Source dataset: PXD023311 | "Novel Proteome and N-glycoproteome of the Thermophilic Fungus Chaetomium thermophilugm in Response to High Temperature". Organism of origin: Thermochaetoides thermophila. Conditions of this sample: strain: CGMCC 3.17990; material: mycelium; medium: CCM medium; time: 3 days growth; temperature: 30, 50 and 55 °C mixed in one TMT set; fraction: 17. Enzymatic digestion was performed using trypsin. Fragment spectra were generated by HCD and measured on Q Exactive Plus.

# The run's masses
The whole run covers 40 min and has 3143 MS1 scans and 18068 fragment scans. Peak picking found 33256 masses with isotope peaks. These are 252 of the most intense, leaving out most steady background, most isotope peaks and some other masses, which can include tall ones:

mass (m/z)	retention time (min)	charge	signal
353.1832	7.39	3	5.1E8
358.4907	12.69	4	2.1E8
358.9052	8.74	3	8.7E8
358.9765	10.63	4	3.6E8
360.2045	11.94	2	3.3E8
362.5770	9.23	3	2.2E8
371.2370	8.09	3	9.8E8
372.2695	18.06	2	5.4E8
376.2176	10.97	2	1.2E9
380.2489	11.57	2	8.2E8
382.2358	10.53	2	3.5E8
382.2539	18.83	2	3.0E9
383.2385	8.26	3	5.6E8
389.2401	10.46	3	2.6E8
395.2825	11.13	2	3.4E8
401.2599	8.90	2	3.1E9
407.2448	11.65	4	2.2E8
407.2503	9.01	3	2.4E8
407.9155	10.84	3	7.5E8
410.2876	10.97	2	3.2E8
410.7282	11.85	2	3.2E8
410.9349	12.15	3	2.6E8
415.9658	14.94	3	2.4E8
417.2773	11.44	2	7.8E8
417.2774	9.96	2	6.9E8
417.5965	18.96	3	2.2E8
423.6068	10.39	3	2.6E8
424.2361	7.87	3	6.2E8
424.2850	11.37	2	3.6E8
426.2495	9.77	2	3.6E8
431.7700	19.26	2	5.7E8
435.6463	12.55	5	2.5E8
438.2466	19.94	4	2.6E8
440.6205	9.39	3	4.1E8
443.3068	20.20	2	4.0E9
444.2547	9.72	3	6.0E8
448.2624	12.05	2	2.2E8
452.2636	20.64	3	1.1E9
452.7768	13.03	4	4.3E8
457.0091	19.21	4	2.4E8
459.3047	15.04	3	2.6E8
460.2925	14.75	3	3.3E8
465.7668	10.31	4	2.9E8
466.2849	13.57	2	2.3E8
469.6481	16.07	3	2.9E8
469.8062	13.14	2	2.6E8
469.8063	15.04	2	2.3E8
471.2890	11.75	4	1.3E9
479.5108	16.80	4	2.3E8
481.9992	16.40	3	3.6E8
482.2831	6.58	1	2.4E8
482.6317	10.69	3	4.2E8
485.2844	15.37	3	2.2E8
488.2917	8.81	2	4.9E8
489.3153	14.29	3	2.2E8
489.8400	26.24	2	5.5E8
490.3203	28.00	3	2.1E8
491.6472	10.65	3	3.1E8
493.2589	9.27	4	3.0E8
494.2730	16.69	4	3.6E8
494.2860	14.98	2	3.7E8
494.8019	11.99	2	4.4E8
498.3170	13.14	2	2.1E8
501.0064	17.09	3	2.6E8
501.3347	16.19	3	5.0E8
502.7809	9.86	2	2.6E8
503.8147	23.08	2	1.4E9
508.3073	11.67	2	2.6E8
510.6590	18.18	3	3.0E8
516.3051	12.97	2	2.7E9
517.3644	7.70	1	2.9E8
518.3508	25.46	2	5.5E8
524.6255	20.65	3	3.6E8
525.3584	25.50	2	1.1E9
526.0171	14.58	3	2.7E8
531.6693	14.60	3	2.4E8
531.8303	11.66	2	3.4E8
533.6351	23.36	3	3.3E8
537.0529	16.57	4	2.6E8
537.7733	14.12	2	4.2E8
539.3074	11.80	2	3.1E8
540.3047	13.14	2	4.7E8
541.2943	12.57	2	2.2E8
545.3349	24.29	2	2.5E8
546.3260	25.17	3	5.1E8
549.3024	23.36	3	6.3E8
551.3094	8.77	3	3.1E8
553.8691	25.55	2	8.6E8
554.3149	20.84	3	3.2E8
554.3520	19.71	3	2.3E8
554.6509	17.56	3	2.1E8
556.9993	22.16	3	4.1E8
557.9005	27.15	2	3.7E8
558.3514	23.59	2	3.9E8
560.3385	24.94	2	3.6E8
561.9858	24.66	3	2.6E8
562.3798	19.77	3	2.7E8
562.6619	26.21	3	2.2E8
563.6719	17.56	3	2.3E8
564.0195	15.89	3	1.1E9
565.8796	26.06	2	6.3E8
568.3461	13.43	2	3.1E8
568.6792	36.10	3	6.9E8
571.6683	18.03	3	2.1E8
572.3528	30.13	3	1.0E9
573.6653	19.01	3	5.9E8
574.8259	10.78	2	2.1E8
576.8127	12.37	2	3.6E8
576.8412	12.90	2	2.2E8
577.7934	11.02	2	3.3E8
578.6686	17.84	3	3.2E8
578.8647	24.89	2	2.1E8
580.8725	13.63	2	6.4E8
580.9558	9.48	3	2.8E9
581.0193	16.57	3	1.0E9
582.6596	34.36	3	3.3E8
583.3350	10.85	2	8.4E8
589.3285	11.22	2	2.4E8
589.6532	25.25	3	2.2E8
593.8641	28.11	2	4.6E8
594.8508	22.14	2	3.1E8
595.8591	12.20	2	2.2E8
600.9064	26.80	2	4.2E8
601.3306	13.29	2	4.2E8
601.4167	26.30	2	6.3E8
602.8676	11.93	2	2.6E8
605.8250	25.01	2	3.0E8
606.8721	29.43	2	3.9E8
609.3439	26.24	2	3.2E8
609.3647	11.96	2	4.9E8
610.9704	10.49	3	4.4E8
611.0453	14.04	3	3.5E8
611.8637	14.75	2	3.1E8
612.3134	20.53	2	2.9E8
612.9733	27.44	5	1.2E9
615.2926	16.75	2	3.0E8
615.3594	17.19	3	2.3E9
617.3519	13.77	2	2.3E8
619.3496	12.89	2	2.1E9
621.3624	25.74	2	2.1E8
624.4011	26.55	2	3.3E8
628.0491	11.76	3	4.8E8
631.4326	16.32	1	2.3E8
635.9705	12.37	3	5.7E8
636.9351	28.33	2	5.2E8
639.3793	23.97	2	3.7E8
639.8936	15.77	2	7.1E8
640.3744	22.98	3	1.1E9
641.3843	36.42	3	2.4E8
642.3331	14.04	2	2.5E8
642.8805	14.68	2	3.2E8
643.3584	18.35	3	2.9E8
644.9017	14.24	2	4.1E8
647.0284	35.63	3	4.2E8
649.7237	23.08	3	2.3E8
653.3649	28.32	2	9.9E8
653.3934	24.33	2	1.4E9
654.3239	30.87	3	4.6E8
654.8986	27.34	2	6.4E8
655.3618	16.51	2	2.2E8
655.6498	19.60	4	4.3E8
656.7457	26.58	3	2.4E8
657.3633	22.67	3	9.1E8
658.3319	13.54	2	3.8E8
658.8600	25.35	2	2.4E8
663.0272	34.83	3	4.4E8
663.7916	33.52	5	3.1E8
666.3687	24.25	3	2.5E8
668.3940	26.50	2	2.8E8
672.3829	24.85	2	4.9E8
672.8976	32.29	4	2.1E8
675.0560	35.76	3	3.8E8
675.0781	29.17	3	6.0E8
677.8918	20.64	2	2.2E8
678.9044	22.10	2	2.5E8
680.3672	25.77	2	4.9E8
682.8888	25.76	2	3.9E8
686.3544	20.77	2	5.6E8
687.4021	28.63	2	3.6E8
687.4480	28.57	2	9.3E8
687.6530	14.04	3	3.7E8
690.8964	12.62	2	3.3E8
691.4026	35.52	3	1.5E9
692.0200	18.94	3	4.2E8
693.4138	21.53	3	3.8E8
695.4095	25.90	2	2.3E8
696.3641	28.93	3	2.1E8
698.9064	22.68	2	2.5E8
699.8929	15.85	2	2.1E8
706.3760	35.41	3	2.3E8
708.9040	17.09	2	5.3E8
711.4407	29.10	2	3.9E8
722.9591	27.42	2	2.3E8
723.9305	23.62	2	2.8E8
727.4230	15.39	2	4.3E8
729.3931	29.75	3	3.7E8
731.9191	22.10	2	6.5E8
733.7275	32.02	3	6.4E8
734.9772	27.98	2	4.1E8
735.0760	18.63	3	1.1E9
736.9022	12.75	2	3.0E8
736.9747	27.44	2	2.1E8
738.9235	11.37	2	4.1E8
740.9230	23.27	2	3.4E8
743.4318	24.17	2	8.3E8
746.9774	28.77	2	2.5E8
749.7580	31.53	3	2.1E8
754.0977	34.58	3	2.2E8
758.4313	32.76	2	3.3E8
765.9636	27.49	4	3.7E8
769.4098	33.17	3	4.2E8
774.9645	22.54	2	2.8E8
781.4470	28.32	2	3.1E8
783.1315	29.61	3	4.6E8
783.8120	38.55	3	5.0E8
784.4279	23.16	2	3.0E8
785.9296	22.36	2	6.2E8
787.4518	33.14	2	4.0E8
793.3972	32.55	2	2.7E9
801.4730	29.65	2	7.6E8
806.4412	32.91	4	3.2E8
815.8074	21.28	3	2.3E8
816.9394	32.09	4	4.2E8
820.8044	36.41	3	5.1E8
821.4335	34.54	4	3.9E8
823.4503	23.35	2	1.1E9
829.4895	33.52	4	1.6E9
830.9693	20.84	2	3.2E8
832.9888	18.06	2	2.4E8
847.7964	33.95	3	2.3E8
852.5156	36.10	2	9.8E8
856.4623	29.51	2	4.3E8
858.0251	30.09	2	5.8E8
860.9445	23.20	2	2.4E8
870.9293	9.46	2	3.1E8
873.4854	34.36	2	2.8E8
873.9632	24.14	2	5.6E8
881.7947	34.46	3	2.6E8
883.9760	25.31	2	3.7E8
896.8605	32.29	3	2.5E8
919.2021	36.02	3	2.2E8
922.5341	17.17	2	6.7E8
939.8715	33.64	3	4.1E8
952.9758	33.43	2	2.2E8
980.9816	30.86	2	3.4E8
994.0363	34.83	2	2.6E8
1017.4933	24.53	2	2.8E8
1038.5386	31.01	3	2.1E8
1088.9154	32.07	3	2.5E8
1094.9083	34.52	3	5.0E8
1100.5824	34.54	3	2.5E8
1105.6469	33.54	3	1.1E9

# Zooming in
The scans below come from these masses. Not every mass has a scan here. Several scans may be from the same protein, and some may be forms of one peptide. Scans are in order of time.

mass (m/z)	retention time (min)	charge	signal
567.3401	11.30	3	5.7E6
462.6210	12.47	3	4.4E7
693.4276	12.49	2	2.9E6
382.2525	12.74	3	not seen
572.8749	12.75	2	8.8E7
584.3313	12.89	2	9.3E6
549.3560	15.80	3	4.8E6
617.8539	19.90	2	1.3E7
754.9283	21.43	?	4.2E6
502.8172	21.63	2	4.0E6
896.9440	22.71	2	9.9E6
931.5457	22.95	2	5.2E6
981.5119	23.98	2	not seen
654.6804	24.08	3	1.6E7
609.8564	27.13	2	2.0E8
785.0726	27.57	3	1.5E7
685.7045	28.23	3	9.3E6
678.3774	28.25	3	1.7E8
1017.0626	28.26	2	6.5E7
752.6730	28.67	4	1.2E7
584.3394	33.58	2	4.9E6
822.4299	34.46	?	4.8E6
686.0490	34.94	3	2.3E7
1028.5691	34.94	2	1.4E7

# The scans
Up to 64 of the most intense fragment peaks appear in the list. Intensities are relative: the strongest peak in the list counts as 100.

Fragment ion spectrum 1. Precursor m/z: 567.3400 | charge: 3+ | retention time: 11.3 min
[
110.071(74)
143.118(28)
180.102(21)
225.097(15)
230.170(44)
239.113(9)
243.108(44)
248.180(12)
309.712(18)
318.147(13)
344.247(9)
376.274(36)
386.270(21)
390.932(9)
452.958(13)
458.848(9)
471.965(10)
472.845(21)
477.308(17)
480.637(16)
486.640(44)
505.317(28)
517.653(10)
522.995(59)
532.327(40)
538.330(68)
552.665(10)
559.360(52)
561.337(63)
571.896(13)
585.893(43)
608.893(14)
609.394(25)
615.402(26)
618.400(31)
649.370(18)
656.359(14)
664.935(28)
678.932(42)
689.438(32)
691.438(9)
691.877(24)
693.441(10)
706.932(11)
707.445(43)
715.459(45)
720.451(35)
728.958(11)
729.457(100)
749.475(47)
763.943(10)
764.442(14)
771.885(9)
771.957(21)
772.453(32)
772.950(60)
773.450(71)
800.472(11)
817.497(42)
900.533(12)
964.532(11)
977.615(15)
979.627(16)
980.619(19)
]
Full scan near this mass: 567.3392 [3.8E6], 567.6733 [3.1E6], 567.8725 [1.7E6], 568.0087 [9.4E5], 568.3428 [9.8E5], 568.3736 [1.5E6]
Fragment assignments:
ion	m/z
immonium H	110.071
y2-H2O	225.097
cleaved tag	230.170
y2	243.108
b2^2	472.845
parent-H2O^3	561.337
b4^2	585.893
b5^2	678.932
b6-H2O^2	720.451
b6^2	729.457
Proposed sequence: [+229.1629]-K[+229.1629]K[+229.1629]PEWTHS [0.95]

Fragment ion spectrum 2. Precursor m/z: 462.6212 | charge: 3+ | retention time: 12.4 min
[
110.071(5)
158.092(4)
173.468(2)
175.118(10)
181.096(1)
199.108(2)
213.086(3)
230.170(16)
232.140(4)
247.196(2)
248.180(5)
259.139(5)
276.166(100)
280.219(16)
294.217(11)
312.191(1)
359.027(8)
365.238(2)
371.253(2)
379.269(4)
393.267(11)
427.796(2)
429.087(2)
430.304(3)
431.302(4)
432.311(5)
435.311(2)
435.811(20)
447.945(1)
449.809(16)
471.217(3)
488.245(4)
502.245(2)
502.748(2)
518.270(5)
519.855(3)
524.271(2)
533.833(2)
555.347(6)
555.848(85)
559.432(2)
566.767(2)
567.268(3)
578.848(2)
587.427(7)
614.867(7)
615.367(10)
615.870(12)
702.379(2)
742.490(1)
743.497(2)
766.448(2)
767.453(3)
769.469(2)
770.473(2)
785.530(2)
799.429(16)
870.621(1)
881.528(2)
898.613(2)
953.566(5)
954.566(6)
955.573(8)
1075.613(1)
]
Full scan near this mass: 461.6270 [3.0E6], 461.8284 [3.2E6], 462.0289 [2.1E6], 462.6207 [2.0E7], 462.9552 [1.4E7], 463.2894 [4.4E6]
Fragment assignments:
ion	m/z
y1-NH3	158.092
y1	175.118
int(PT-H2O)	181.096
int(PT)	199.108
int(PD)	213.086
cleaved tag	230.170
y2-NH3	259.139
y2	276.166
b1^2	294.217
int(PTI)	312.191
b3^2	393.267
b4^2	449.809
y4-NH3	471.217
y4	488.245
int(PTIPD)	524.271
b6^2	555.848
a1	559.432
b1	587.427
y6	702.379
b3	785.530
y7	799.429
a4	870.621
b4	898.613
Proposed sequence: [+229.1629]-K[+229.1629]PTIPDTR [0.99]

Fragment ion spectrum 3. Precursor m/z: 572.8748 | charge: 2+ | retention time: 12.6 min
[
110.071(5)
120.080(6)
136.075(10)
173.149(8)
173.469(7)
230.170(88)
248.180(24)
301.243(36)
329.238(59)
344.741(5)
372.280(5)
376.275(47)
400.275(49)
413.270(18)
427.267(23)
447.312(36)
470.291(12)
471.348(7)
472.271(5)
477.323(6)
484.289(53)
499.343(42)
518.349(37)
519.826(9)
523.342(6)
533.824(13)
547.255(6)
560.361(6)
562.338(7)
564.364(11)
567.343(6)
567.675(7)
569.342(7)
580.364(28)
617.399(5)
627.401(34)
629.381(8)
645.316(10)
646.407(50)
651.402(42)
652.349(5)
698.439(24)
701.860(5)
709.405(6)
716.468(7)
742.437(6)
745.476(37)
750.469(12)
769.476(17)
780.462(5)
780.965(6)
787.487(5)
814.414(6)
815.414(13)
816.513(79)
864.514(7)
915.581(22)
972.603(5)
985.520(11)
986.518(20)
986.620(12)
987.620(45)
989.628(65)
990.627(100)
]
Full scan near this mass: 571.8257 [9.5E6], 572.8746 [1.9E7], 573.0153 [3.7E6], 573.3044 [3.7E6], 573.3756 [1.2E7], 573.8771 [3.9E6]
Fragment assignments:
ion	m/z
cleaved tag	230.170
a1	301.243
b1	329.238
a2	372.280
y1	376.275
b2	400.275
y2	447.312
a3	471.348
b3	499.343
y3	518.349
parent-NH3^2	564.364
b4	627.401
y4-NH3	629.381
y4	646.407
b5	698.439
y5	745.476
b6	769.476
y6	816.513
Proposed sequence: [+229.1629]-VAVQAAK[+229.1629] [0.99]

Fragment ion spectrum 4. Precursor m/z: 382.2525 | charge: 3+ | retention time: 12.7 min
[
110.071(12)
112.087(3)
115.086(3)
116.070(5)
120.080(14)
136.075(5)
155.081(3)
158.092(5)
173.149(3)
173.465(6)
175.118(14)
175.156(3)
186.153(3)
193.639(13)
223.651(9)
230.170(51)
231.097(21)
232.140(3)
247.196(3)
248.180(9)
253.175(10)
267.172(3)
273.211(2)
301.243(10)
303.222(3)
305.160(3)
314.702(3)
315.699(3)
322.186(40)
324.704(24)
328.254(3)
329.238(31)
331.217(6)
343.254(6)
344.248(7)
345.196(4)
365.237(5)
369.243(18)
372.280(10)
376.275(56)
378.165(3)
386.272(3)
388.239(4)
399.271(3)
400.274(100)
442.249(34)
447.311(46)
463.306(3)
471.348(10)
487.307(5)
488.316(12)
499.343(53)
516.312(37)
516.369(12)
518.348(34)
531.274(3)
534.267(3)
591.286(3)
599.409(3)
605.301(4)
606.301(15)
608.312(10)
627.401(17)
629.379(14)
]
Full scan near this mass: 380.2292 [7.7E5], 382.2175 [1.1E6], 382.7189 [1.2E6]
The same neutral mass as scan 3, at another charge and at about the same time. The peaks in common include scan 3's b1, b2, b3, b4, y1, y2 and y3.
Fragment assignments:
ion	m/z
cleaved tag	230.170
a1	301.243
b1	329.238
a2	372.280
y1	376.275
b2	400.274
y2	447.311
a3	471.348
b3	499.343
y3	518.348
a4	599.409
b4	627.401
y4-NH3	629.379
Proposed sequence: [+229.1629]-VAVQAAK[+229.1629] [0.95]

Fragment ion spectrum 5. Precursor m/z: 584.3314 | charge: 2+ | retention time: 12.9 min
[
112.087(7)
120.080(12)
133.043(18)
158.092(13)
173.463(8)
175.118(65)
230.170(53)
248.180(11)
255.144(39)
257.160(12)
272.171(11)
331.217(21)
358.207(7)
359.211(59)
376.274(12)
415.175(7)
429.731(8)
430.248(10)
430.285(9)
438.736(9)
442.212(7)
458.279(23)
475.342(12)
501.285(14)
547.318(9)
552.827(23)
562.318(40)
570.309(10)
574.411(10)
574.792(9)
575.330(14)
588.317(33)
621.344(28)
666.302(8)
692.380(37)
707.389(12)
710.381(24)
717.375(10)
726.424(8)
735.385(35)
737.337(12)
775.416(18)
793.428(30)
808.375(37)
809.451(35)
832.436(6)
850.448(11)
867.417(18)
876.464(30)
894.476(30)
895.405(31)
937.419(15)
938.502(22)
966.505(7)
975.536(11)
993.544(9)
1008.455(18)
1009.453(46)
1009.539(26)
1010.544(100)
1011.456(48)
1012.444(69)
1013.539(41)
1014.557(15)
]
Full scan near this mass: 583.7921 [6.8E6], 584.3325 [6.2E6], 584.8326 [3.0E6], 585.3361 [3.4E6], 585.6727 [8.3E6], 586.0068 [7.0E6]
Fragment assignments:
ion	m/z
immonium R-NH3	112.087
y1-NH3	158.092
y1	175.118
cleaved tag	230.170
y2-NH3	257.160
a1	331.217
y3-NH3	358.207
b1	359.211
a2	430.285
b2	458.279
y5	547.318
parent-H2O^2	575.330
b3	621.344
b4	692.380
y6	710.381
b5-H2O	775.416
b5	793.428
y7	809.451
b6-H2O	876.464
b6	894.476
b7-H2O	975.536
b7	993.544
Proposed sequence: [+229.1629]-EVYATTVR [0.99]
Likely interfering peptide: [+229.1629]-EAASFC[+57.0215]PR (2+, m/z 583.79): y2 272.171, b2 430.248, b3 501.285, b4 588.317, y5 666.302, b5 735.385, y6 737.337, y7 808.375

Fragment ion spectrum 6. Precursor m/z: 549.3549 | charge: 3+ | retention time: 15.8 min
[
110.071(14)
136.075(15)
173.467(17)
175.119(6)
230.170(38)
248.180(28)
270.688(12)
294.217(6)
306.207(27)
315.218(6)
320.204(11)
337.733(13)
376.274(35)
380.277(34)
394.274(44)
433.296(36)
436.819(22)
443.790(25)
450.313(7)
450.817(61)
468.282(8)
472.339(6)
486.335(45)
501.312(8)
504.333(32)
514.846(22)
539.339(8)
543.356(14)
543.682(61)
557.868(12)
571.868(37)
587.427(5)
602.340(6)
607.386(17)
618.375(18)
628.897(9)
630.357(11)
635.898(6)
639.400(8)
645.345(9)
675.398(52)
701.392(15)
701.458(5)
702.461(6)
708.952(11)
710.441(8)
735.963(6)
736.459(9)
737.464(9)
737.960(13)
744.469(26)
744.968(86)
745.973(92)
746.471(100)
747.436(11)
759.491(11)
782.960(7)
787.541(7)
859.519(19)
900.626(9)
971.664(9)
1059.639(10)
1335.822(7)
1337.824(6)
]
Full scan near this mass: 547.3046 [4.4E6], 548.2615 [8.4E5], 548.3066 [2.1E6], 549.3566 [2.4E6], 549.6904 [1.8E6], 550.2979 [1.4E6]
Fragment assignments:
ion	m/z
cleaved tag	230.170
b1^2	294.217
b2^2	337.733
y1	376.274
b3^2	394.274
y2	433.296
b4^2	450.817
b5^2	486.335
y3	504.333
b6^2	514.846
parent-H2O^3	543.356
parent-NH3^3	543.682
b7^2	571.868
b1	587.427
b8^2	607.386
y4	618.375
b9^2	635.898
y5	675.398
b3	787.541
y7	859.519
b4	900.626
b5	971.664
y9	1059.639
Proposed sequence: [+229.1629]-K[+229.1629]SLLAGNAGK[+229.1629] [0.99]

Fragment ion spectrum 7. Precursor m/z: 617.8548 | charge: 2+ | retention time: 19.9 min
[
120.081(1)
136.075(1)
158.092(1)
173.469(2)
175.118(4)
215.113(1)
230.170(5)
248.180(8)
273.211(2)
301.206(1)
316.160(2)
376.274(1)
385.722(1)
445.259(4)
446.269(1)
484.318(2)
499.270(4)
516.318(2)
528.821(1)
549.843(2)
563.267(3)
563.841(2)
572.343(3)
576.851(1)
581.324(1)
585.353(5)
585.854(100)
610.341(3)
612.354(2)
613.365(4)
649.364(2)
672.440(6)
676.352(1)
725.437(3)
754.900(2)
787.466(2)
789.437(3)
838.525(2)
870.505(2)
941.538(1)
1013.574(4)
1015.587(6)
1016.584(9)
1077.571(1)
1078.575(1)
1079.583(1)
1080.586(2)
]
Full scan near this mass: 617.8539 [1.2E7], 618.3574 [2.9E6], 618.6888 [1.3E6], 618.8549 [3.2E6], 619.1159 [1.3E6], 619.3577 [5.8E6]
Fragment assignments:
ion	m/z
y1-NH3	158.092
y1	175.118
y2-NH3	215.113
cleaved tag	230.170
a1	273.211
b1	301.206
y3-NH3	316.160
y7-NH3^2	385.722
y4	446.269
b3-CH4SO	499.270
b3	563.267
parent-CH4SO^2	585.854
b4-CH4SO	612.354
y6	672.440
b4	676.352
b5-CH4SO	725.437
y7	787.466
b5	789.437
b6-CH4SO	838.525
y8-CH4SO	870.505
Proposed sequence: [+229.1629]-AM[+15.9949]DLILTGR [0.90]

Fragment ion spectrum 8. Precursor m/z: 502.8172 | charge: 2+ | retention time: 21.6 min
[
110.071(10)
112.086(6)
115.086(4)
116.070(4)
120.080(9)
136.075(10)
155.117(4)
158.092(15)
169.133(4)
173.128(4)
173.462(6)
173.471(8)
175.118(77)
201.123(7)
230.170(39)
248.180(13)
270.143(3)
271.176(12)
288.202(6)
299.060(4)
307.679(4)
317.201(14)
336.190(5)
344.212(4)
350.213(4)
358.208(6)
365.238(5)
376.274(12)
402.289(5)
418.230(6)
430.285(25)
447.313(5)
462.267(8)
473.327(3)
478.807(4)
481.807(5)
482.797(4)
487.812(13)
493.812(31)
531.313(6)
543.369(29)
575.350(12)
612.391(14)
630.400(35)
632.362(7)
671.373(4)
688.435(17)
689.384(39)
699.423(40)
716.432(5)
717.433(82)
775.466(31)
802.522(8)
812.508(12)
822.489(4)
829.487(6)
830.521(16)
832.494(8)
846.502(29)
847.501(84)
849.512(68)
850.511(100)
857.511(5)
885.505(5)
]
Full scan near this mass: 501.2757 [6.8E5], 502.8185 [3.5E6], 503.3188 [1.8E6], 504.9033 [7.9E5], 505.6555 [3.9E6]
Fragment assignments:
ion	m/z
immonium R-NH3	112.086
y1-NH3	158.092
int(LS-CO)	173.128
y1	175.118
int(LS)	201.123
cleaved tag	230.170
y2-NH3	271.176
y2	288.202
b1	317.201
y3-NH3	358.208
a2	402.289
b2	430.285
y4	462.267
parent-H2O^2	493.812
b3	543.369
y5	575.350
b4-H2O	612.391
b4	630.400
y6	688.435
b5-H2O	699.423
b5	717.433
a6	802.522
b6-H2O	812.508
b6	830.521
Proposed sequence: [+229.1629]-SLLSSIR [0.99]

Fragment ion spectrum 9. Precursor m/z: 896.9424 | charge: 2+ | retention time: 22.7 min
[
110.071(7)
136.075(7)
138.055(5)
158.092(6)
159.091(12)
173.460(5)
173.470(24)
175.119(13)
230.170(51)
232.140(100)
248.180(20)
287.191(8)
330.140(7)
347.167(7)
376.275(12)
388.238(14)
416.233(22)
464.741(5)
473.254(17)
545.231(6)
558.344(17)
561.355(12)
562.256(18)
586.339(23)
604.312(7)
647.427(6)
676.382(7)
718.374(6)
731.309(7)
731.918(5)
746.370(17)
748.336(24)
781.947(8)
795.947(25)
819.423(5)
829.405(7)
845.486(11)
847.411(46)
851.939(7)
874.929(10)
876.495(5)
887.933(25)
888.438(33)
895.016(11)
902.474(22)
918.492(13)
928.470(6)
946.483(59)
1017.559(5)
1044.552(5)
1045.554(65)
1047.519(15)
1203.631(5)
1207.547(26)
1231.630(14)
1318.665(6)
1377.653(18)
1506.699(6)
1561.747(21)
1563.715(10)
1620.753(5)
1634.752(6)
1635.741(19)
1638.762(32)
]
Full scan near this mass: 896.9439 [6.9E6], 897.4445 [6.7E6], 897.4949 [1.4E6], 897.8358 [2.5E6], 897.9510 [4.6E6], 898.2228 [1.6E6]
Fragment assignments:
ion	m/z
y1-NH3	158.092
immonium W	159.091
y1	175.119
cleaved tag	230.170
y2	232.140
b1	287.191
y3-NH3	330.140
y3	347.167
a2	388.238
b2	416.233
b3	473.254
y5-NH3	545.231
a4	558.344
y5	562.256
b4	586.339
a5	718.374
y6-NH3	731.309
b5	746.370
y6	748.336
a6	819.423
b6-H2O	829.405
b6	847.411
parent-H2O^2	887.933
parent-NH3^2	888.438
a7	918.492
b7-H2O	928.470
b7	946.483
a8	1017.559
b8	1045.554
y9	1047.519
a9	1203.631
y10	1207.547
b9	1231.630
b10	1318.665
y12	1377.653
y13	1506.699
b12	1561.747
Proposed sequence: [+229.1629]-GEGIC[+57.0215]TVVWSQDGR [0.99]

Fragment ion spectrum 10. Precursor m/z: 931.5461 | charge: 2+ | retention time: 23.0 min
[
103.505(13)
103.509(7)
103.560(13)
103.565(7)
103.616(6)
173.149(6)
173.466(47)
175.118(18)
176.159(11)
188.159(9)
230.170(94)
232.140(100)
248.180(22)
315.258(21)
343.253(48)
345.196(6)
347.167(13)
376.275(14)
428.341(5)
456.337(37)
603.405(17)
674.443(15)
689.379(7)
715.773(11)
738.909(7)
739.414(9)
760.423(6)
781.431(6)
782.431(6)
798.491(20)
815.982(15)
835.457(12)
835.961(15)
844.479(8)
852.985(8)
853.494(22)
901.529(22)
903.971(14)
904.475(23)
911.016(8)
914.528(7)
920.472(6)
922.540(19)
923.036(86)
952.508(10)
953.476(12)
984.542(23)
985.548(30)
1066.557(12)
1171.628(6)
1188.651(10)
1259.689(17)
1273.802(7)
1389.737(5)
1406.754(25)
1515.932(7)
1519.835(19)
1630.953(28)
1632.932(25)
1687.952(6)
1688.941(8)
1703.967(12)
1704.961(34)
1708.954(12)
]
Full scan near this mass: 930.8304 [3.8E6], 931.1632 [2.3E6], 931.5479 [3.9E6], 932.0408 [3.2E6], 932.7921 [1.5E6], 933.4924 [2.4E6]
Fragment assignments:
ion	m/z
y1	175.118
cleaved tag	230.170
y2	232.140
a1	315.258
b1	343.253
y3	347.167
a2	428.341
b2	456.337
b3	603.405
b4	674.443
y11^2	760.423
b10^2	815.982
parent-H2O^2	922.540
parent-NH3^2	923.036
y8-NH3	1171.628
y8	1188.651
y9	1259.689
y10-NH3	1389.737
y10	1406.754
b9	1515.932
y11	1519.835
b10	1630.953
Proposed sequence: [+229.1629]-LIFAGK[+229.1629]QLE[+57.0215]DGR [0.40]

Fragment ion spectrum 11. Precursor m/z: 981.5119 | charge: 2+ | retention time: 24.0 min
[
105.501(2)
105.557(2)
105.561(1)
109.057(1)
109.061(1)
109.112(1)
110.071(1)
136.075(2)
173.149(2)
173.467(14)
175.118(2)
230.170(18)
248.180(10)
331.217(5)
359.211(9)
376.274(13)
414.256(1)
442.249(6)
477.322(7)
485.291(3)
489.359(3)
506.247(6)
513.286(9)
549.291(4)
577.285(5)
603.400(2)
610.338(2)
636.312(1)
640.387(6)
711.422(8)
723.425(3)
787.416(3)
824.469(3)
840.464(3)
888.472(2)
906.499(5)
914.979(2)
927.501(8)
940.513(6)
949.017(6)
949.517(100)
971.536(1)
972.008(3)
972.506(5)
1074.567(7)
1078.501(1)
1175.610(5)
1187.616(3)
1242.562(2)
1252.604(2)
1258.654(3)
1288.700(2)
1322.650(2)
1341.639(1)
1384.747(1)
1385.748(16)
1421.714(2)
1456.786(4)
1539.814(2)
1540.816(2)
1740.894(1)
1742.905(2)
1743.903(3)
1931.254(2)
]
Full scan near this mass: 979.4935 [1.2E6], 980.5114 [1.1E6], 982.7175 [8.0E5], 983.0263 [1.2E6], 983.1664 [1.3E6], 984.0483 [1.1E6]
Fragment assignments:
ion	m/z
immonium Y	136.075
cleaved tag	230.170
a1	331.217
b1	359.211
y1	376.274
b2-CH4SO	442.249
y2	477.322
b2	506.247
b3-CH4SO	513.286
a3	549.291
b3	577.285
b4-CH4SO	610.338
y3	640.387
y4	711.422
b5-CH4SO	723.425
b5	787.416
b6-CH4SO	824.469
y5	840.464
b6	888.472
y6	927.501
parent-CH4SO^2	949.517
b7-CH4SO	971.536
parent-H2O^2	972.506
y7	1074.567
y8	1175.610
b9-CH4SO	1187.616
b10-CH4SO	1258.654
y9	1288.700
b10	1322.650
y10	1385.748
b11-CH4SO	1421.714
y11	1456.786
y12-CH4SO	1539.814
y12-CH4SO+i	1540.816
Proposed sequence: [+229.1629]-EM[+15.9949]APLTFSEAYTK[+229.1629] [0.99]

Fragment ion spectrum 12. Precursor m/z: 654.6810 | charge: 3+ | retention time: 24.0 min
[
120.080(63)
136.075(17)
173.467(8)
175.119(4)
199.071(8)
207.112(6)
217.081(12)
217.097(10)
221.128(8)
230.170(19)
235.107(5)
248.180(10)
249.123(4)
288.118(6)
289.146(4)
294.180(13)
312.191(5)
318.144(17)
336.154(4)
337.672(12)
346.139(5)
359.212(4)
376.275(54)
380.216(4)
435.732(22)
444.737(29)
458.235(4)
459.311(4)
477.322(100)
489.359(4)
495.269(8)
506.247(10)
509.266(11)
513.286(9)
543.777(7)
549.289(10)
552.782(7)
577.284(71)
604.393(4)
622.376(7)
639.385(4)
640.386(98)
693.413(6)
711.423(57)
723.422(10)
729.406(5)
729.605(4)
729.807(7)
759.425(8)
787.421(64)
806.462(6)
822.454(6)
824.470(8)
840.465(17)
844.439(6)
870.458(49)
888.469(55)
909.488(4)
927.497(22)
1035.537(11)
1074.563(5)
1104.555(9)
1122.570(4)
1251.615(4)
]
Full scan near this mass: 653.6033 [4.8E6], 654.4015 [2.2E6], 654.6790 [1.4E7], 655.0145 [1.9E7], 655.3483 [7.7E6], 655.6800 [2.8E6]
The same neutral mass as scan 11, in a different charge state and at about the same time. Shared peaks include scan 11's b6, y1, y2, y3, y4, y5, y6 and y7.
Fragment assignments:
ion	m/z
immonium F	120.080
immonium Y	136.075
int(SE-H2O)	199.071
int(FS-CO)	207.112
int(SE)	217.081
int(FS-H2O)	217.097
int(TF-CO)	221.128
cleaved tag	230.170
int(FS)	235.107
int(TF)	249.123
int(SEA)	288.118
int(PLT-H2O)	294.180
int(PLT)	312.191
int(TFS-H2O)	318.144
int(TFS)	336.154
b1	359.212
y1	376.275
y2-H2O	459.311
y2	477.322
b2	506.247
b3-CH4SO	513.286
a3	549.289
b3	577.284
y3-H2O	622.376
y3	640.386
y4-H2O	693.413
y4	711.423
b5-CH4SO	723.422
a5	759.425
b5	787.421
y5-H2O	822.454
b6-CH4SO	824.470
y5	840.465
b6-H2O	870.458
b6	888.469
y6-H2O	909.488
y6	927.497
b7	1035.537
y7	1074.563
b8-H2O	1104.555
b8	1122.570
b9	1251.615
Proposed sequence: [+229.1629]-EM[+15.9949]APLTFSEAYTK[+229.1629] [0.99]

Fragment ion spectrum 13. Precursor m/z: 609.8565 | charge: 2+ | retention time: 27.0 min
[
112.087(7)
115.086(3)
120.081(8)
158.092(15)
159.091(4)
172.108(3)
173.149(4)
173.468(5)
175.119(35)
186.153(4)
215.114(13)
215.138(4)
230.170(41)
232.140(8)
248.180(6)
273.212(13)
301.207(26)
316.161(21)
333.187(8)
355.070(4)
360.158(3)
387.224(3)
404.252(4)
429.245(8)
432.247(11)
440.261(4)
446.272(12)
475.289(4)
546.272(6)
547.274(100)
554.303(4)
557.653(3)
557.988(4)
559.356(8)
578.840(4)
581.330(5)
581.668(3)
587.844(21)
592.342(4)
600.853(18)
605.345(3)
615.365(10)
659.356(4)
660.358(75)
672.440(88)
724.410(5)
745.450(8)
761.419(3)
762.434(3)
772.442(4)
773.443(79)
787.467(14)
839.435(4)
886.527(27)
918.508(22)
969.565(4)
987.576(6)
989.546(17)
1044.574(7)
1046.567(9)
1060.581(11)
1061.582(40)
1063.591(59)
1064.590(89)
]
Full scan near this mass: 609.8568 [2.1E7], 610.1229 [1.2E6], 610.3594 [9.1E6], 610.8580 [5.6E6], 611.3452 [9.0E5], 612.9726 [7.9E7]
Compared with scan 7, the neutral mass is about 16.00 Da lighter. The peaks in common include that scan's b1, y1, y4, y6 and y7. Shifted by that mass: scan 7's b3 to 547.274, b4 to 660.358, b5 to 773.443.
Fragment assignments:
ion	m/z
immonium R-NH3	112.087
y1-NH3	158.092
y1	175.119
y2-NH3	215.114
int(LT)	215.138
cleaved tag	230.170
y2	232.140
a1	273.212
b1	301.207
y3-NH3	316.161
y3	333.187
int(MDL)	360.158
a2	404.252
y4-NH3	429.245
b2	432.247
y4	446.272
b3	547.274
y5	559.356
parent-H2O^2	600.853
b4	660.358
y6	672.440
a5	745.450
b5	773.443
y7	787.467
b6	886.527
y8	918.508
b7-H2O	969.565
b7	987.576
Proposed sequence: [+229.1629]-AMDLILTGR [0.99]

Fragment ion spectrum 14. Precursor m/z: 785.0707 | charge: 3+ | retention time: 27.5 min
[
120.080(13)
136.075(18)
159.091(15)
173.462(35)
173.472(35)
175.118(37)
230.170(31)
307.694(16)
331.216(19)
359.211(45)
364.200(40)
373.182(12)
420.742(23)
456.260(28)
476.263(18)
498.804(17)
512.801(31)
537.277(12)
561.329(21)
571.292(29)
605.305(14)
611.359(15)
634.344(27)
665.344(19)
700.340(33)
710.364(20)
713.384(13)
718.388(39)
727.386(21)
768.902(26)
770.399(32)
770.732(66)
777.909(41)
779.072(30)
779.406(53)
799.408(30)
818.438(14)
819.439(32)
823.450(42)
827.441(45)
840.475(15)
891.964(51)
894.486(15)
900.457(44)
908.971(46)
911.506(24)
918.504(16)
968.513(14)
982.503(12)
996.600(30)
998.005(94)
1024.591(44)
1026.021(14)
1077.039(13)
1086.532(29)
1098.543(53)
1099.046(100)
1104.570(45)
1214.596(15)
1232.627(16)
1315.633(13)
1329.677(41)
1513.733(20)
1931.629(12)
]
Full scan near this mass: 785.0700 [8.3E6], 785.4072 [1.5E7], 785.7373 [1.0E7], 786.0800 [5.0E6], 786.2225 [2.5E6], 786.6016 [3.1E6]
Fragment assignments:
ion	m/z
immonium F	120.080
immonium Y	136.075
immonium W	159.091
y1	175.118
cleaved tag	230.170
a1	331.216
b1	359.211
b4^2	364.200
y3-NH3	373.182
b5^2	420.742
b2	456.260
y4	537.277
b3	571.292
b9^2	634.344
y5	700.340
b4-NH3	710.364
b4	727.386
b11-H2O^2	768.902
b11^2	777.909
parent-H2O^3	779.072
parent-NH3^3	779.406
y6	799.408
b12-H2O^2	818.438
b5-NH3	823.450
b12^2	827.441
b5	840.475
y14^2	891.964
y7	900.457
b13^2	908.971
b14^2	982.503
y16^2	998.005
b15^2	1026.021
y8	1086.532
y9	1214.596
y10	1315.633
y12	1513.733
Proposed sequence: [+229.1629]-EPDRLPTTQWTVYFSQR [0.99]

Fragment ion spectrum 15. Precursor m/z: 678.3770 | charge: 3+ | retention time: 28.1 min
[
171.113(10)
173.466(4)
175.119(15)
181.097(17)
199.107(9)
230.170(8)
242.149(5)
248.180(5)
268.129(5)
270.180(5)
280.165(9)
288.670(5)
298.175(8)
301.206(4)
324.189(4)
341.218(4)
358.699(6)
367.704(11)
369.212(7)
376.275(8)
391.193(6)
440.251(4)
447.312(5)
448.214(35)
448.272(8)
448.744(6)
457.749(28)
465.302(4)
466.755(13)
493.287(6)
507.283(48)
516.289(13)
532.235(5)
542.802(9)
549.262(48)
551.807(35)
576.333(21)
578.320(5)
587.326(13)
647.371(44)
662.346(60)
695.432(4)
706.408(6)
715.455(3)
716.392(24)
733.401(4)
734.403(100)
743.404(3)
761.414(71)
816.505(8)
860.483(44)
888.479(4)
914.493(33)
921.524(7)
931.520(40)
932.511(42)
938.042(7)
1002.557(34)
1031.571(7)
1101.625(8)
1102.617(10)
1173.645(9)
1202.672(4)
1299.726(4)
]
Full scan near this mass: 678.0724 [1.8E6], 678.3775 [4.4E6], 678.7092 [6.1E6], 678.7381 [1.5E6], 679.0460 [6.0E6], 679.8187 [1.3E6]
Fragment assignments:
ion	m/z
int(VA)	171.113
y1	175.119
int(PT-H2O)	181.097
int(PT)	199.107
cleaved tag	230.170
int(VAA)	242.149
int(AVV)	270.180
int(PTV-H2O)	280.165
int(PTV)	298.175
b1	301.206
int(VAAV)	341.218
int(PTVA)	369.212
y3	391.193
int(PTVAA)	440.251
y4	448.214
b2	448.272
y9-NH3^2	457.749
y5-NH3	532.235
y11-NH3^2	542.802
y5	549.262
b3	576.333
b4	647.371
y6	662.346
a5	706.408
b5-H2O	716.392
b5	734.403
y7-H2O	743.404
y7	761.414
y8	860.483
b7-H2O	914.493
y9	931.520
b7	932.511
y10	1002.557
b8	1031.571
y11	1101.625
b9	1102.617
b10	1173.645
y12	1202.672
y13	1299.726
Proposed sequence: [+229.1629]-AFQASPTVAAVVLTGSER [0.99]

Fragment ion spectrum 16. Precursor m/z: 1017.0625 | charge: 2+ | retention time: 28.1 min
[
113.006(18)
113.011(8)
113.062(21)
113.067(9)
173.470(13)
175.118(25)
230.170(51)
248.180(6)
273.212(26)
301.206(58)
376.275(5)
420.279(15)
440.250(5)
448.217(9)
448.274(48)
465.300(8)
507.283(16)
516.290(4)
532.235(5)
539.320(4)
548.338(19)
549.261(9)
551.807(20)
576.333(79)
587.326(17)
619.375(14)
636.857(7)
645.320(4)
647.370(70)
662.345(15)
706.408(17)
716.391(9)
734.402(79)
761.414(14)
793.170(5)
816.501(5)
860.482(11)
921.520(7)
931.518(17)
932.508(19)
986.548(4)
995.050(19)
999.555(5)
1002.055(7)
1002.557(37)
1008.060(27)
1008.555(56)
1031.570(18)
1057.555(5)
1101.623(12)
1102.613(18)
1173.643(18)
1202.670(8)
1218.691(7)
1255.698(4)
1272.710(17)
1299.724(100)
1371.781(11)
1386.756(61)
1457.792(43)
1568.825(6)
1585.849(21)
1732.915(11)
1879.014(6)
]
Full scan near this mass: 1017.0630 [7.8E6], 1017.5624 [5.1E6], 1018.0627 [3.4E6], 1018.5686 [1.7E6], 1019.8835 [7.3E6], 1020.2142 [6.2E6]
Same neutral mass as scan 15, in a different charge state and at about the same time. The peaks in common include that scan's y6, y7, y8, y9, y10, y11, y12 and y13.
Fragment assignments:
ion	m/z
y1	175.118
cleaved tag	230.170
a1	273.212
b1	301.206
a2	420.279
int(PTVAA)	440.250
y4	448.217
b2	448.274
y5-NH3	532.235
int(PTVAAV)	539.320
a3	548.338
y5	549.261
b3	576.333
a4	619.375
y6-NH3	645.320
b4	647.370
y6	662.345
a5	706.408
b5-H2O	716.391
b5	734.402
y7	761.414
y8	860.482
y9	931.518
b7	932.508
y10	1002.557
parent-H2O^2	1008.060
parent-NH3^2	1008.555
b8	1031.570
y11	1101.623
b9	1102.613
b10	1173.643
y12	1202.670
b11	1272.710
y13	1299.724
b12	1371.781
y14	1386.756
y15	1457.792
y16-NH3	1568.825
y16	1585.849
y17	1732.915
Proposed sequence: [+229.1629]-AFQASPTVAAVVLTGSER [0.99]

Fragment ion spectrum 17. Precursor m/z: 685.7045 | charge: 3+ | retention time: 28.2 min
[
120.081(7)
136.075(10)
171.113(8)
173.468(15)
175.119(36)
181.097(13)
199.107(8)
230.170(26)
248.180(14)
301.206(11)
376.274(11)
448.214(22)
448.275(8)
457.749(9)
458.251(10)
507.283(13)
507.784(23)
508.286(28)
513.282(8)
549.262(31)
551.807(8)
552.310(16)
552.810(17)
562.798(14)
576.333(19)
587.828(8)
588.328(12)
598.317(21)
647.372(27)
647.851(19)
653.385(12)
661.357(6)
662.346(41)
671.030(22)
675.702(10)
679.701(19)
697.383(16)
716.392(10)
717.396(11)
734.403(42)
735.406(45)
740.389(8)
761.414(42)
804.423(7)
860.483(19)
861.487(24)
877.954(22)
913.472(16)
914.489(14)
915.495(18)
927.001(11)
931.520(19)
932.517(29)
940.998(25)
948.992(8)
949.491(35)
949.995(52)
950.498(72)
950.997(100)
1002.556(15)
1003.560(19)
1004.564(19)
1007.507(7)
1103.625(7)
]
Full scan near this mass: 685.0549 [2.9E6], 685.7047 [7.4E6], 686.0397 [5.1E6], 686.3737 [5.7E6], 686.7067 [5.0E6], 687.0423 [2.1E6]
Fragment assignments: -
Proposed sequence: no confident match

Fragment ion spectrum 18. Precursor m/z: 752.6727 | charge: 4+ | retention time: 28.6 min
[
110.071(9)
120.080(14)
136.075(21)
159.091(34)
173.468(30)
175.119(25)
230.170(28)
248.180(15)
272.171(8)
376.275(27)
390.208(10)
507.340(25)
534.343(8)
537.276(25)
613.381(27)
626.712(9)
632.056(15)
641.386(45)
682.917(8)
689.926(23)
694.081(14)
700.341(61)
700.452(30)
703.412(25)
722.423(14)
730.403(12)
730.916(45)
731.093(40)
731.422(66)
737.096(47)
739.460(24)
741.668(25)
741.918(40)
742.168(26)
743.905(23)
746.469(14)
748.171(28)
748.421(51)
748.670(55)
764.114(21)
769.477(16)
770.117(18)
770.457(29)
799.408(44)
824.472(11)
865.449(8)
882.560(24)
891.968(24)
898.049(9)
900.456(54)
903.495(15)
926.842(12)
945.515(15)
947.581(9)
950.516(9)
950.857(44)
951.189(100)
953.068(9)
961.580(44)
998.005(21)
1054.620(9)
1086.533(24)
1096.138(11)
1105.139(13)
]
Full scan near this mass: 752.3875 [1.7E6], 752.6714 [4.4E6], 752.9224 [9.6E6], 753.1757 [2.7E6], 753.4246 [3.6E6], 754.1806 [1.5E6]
Compared with scan 14, the neutral mass is about 654.47 Da heavier. Shared peaks include scan 14's y1, y4, y5, y6, y7, y8, y14^2 and y16^2. Moved by the same mass, divided by the ion's charge: scan 14's b9^2 to 961.580 (b13^2 here), b11^2 to 1105.139 (b15^2 here).
Fragment assignments:
ion	m/z
immonium F	120.080
immonium Y	136.075
immonium W	159.091
y1	175.119
cleaved tag	230.170
y3	390.208
b5^2	507.340
y4	537.276
b7^2	613.381
b13^3	641.386
b8-NH3^2	682.917
y5	700.341
b14^3	703.412
b15^3	737.096
b9-NH3^2	739.460
parent-H2O^4	748.171
parent-NH3^4	748.421
parent-NH3^4+i	748.670
b16^3	770.117
b16^3+i	770.457
y6	799.408
b17^3	824.472
y14^2	891.968
y7	900.456
b13-NH3^2	953.068
b13^2	961.580
y16^2	998.005
b14^2	1054.620
y8	1086.533
b15-H2O^2	1096.138
b15^2	1105.139
Proposed sequence: [+229.1629]-ALLK[+229.1629]EPDRLPTTQWTVYFSQR [0.90]

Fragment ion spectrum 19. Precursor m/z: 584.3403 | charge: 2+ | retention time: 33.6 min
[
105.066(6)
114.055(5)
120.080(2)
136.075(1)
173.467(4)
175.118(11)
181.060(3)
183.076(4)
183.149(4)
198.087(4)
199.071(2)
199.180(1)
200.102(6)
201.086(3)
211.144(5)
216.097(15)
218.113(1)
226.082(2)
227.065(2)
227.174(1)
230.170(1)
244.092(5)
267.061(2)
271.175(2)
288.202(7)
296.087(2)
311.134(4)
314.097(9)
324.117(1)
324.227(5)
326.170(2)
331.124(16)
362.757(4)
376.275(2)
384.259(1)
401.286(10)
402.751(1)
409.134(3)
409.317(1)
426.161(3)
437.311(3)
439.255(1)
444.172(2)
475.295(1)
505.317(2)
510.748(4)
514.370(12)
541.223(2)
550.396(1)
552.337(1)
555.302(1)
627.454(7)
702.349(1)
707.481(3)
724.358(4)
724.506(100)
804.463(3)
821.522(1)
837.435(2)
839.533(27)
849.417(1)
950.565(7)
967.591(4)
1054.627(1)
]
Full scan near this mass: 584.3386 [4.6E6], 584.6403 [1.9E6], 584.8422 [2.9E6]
Fragment assignments:
ion	m/z
b1	114.055
y1	175.118
b2-H2O	183.076
int(PL-CO)	183.149
int(SQ-H2O)	198.087
int(LL-CO)	199.180
b2	201.086
int(PL)	211.144
int(SQ)	216.097
int(LL)	227.174
int(QD)	244.092
y2-NH3	271.175
y2	288.202
b3-H2O	311.134
int(PLL)	324.227
int(DPL)	326.170
int(SQD)	331.124
y6^2	362.757
y3-NH3	384.259
y3	401.286
b4-H2O	426.161
int(PLLL)	437.311
int(DPLL)	439.255
b4	444.172
y8-H2O^2	475.295
y4	514.370
b5	541.223
int(PLLLL)	550.396
y5	627.454
y6-NH3	707.481
y6	724.506
y7-H2O	821.522
y7	839.533
y8-NH3	950.565
y8	967.591
y9	1054.627
Proposed sequence: [+42.0106]-ASQDPLLLLR [0.99]

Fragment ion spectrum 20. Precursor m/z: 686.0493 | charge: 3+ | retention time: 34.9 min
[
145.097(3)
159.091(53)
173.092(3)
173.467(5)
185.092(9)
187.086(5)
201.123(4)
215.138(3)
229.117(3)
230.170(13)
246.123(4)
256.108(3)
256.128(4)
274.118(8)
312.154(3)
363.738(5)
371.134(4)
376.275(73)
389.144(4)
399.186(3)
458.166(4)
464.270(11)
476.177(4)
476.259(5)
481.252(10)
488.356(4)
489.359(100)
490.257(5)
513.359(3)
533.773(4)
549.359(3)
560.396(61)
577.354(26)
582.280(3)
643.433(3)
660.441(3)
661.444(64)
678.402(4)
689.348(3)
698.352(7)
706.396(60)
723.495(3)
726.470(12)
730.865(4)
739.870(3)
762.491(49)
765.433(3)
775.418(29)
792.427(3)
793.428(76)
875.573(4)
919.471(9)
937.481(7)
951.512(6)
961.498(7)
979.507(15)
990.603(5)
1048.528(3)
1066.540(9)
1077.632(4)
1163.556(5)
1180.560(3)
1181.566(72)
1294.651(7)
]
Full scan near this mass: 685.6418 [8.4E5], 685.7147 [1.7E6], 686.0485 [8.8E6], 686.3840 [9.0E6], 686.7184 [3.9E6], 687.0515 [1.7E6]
Fragment assignments:
ion	m/z
int(TA-CO)	145.097
immonium W	159.091
int(TA)	173.092
int(DL-CO)	201.123
int(LT)	215.138
int(DL)	229.117
cleaved tag	230.170
int(SW-CO)	246.123
int(SW-H2O)	256.108
int(SW)	274.118
int(WSD-H2O)	371.134
y1	376.275
int(WSD)	389.144
b2	464.270
int(SWSD)	476.177
y2	489.359
a3	549.359
y3	560.396
b3	577.354
y4-H2O	643.433
y4	661.444
a4	678.402
b4	706.396
y5	762.491
a5	765.433
b5-H2O	775.418
b5	793.428
y6	875.573
a6	951.512
b6-H2O	961.498
b6	979.507
y7	990.603
b7-H2O	1048.528
b7	1066.540
y8	1077.632
b8-H2O	1163.556
b8	1181.566
b9	1294.651
Proposed sequence: [+229.1629]-SFIESWSDLTTALK[+229.1629] [0.99]

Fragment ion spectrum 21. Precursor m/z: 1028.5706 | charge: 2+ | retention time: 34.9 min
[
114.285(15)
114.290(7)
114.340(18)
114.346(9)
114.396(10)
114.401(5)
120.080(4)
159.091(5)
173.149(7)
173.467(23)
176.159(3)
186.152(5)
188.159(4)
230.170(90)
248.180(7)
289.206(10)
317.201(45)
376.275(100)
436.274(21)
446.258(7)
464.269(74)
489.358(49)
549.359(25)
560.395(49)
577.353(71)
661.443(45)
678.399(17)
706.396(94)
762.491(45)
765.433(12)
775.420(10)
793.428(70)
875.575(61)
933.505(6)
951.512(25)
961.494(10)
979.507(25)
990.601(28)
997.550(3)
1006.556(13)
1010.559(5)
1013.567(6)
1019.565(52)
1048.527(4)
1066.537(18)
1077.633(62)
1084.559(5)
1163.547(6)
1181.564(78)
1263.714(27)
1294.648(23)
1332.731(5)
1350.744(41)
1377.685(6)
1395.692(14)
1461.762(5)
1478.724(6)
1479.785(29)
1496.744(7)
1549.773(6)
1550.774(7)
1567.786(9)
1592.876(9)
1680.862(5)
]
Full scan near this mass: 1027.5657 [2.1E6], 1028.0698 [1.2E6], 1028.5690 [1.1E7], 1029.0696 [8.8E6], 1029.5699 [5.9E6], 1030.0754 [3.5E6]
The same neutral mass as scan 20, at another charge and at about the same time. Shared peaks include that scan's y1, y2, y3, y4, y5, y6, y7 and y8.
Fragment assignments:
ion	m/z
immonium F	120.080
immonium W	159.091
cleaved tag	230.170
a1	289.206
b1	317.201
y1	376.275
a2	436.274
b2-H2O	446.258
b2	464.269
y2	489.358
a3	549.359
y3	560.395
b3	577.353
y4	661.443
a4	678.399
b4	706.396
y5	762.491
a5	765.433
b5-H2O	775.420
b5	793.428
y6	875.575
a6	951.512
b6-H2O	961.494
b6	979.507
y7	990.601
parent-H2O^2	1019.565
b7-H2O	1048.527
b7	1066.537
y8	1077.633
b8-H2O	1163.547
b8	1181.564
y9	1263.714
b9	1294.648
y10-H2O	1332.731
y10	1350.744
b10-H2O	1377.685
b10	1395.692
b11-H2O	1478.724
y11	1479.785
b11	1496.744
b12-H2O	1549.773
b12-H2O+i	1550.774
b12	1567.786
y12	1592.876
b13	1680.862
Proposed sequence: [+229.1629]-SFIESWSDLTTALK[+229.1629] [0.99]

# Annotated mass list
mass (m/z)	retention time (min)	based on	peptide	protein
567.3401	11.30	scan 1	[+229.1629]-K[+229.1629]K[+229.1629]PEWTHS	Probable enoyl-CoA hydratase, mitochondrial (G0SFG9)
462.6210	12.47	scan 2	[+229.1629]-K[+229.1629]PTIPDTR	HMG box domain-containing protein (G0S0C7)
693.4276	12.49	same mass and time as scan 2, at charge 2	[+229.1629]-K[+229.1629]PTIPDTR	HMG box domain-containing protein (G0S0C7)
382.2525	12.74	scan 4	[+229.1629]-VAVQAAK[+229.1629]	Probable enoyl-CoA hydratase, mitochondrial (G0SFG9)
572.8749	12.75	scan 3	[+229.1629]-VAVQAAK[+229.1629]	Probable enoyl-CoA hydratase, mitochondrial (G0SFG9)
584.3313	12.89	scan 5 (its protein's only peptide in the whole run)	[+229.1629]-EVYATTVR	RmlD-like substrate binding domain-containing protein (G0SAU5) (rests on one peptide)
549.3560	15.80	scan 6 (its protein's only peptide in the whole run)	[+229.1629]-K[+229.1629]SLLAGNAGK[+229.1629]	NUP37 (rests on one peptide)
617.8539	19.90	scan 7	[+229.1629]-AM[+15.9949]DLILTGR	Probable enoyl-CoA hydratase, mitochondrial (G0SFG9)
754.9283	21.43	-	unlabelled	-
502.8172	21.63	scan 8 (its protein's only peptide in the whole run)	[+229.1629]-SLLSSIR	General transcription and DNA repair factor IIH subunit TFB4 (G0RXV8) (rests on one peptide)
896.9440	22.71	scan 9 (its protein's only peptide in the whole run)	[+229.1629]-GEGIC[+57.0215]TVVWSQDGR	Striatin N-terminal domain-containing protein (G0RYQ9) (rests on one peptide)
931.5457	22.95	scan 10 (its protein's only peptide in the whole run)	[+229.1629]-LIFAGK[+229.1629]QLE[+57.0215]DGR (only a guess)	Putative ribosomal protein (G0S8G4), if the peptide is right (rests on one peptide)
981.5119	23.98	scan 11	[+229.1629]-EM[+15.9949]APLTFSEAYTK[+229.1629]	Probable enoyl-CoA hydratase, mitochondrial (G0SFG9)
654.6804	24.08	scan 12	[+229.1629]-EM[+15.9949]APLTFSEAYTK[+229.1629]	Probable enoyl-CoA hydratase, mitochondrial (G0SFG9)
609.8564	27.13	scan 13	[+229.1629]-AMDLILTGR	Probable enoyl-CoA hydratase, mitochondrial (G0SFG9)
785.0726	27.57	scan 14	[+229.1629]-EPDRLPTTQWTVYFSQR	HMG box domain-containing protein (G0S0C7)
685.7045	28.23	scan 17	unlabelled	-
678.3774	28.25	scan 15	[+229.1629]-AFQASPTVAAVVLTGSER	Probable enoyl-CoA hydratase, mitochondrial (G0SFG9)
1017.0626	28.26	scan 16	[+229.1629]-AFQASPTVAAVVLTGSER	Probable enoyl-CoA hydratase, mitochondrial (G0SFG9)
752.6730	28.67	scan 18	[+229.1629]-ALLK[+229.1629]EPDRLPTTQWTVYFSQR	HMG box domain-containing protein (G0S0C7)
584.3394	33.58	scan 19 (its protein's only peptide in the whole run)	[+42.0106]-ASQDPLLLLR	Cell division control protein 73 C-terminal domain-containing protein (G0S5J5) (rests on one peptide)
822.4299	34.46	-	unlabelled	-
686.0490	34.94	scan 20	[+229.1629]-SFIESWSDLTTALK[+229.1629]	Probable enoyl-CoA hydratase, mitochondrial (G0SFG9)
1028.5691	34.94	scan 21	[+229.1629]-SFIESWSDLTTALK[+229.1629]	Probable enoyl-CoA hydratase, mitochondrial (G0SFG9)

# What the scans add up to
- Scans 1, 3, 4, 7, 11, 12, 13, 15, 16, 20 and 21: 6 peptides of Probable enoyl-CoA hydratase, mitochondrial (CTHT_0070770, G0SFG9, Chaetomium thermophilum). These scans cover residues 75-92, 102-128, 189-197, 237-243 and 285-292 of its 292 residues.
- Scans 2, 14 and 18: 3 peptides of HMG box domain-containing protein (CTHT_0009550, G0S0C7, Chaetomium thermophilum). These scans cover residues 124-144 and 228-235 of its 305 residues.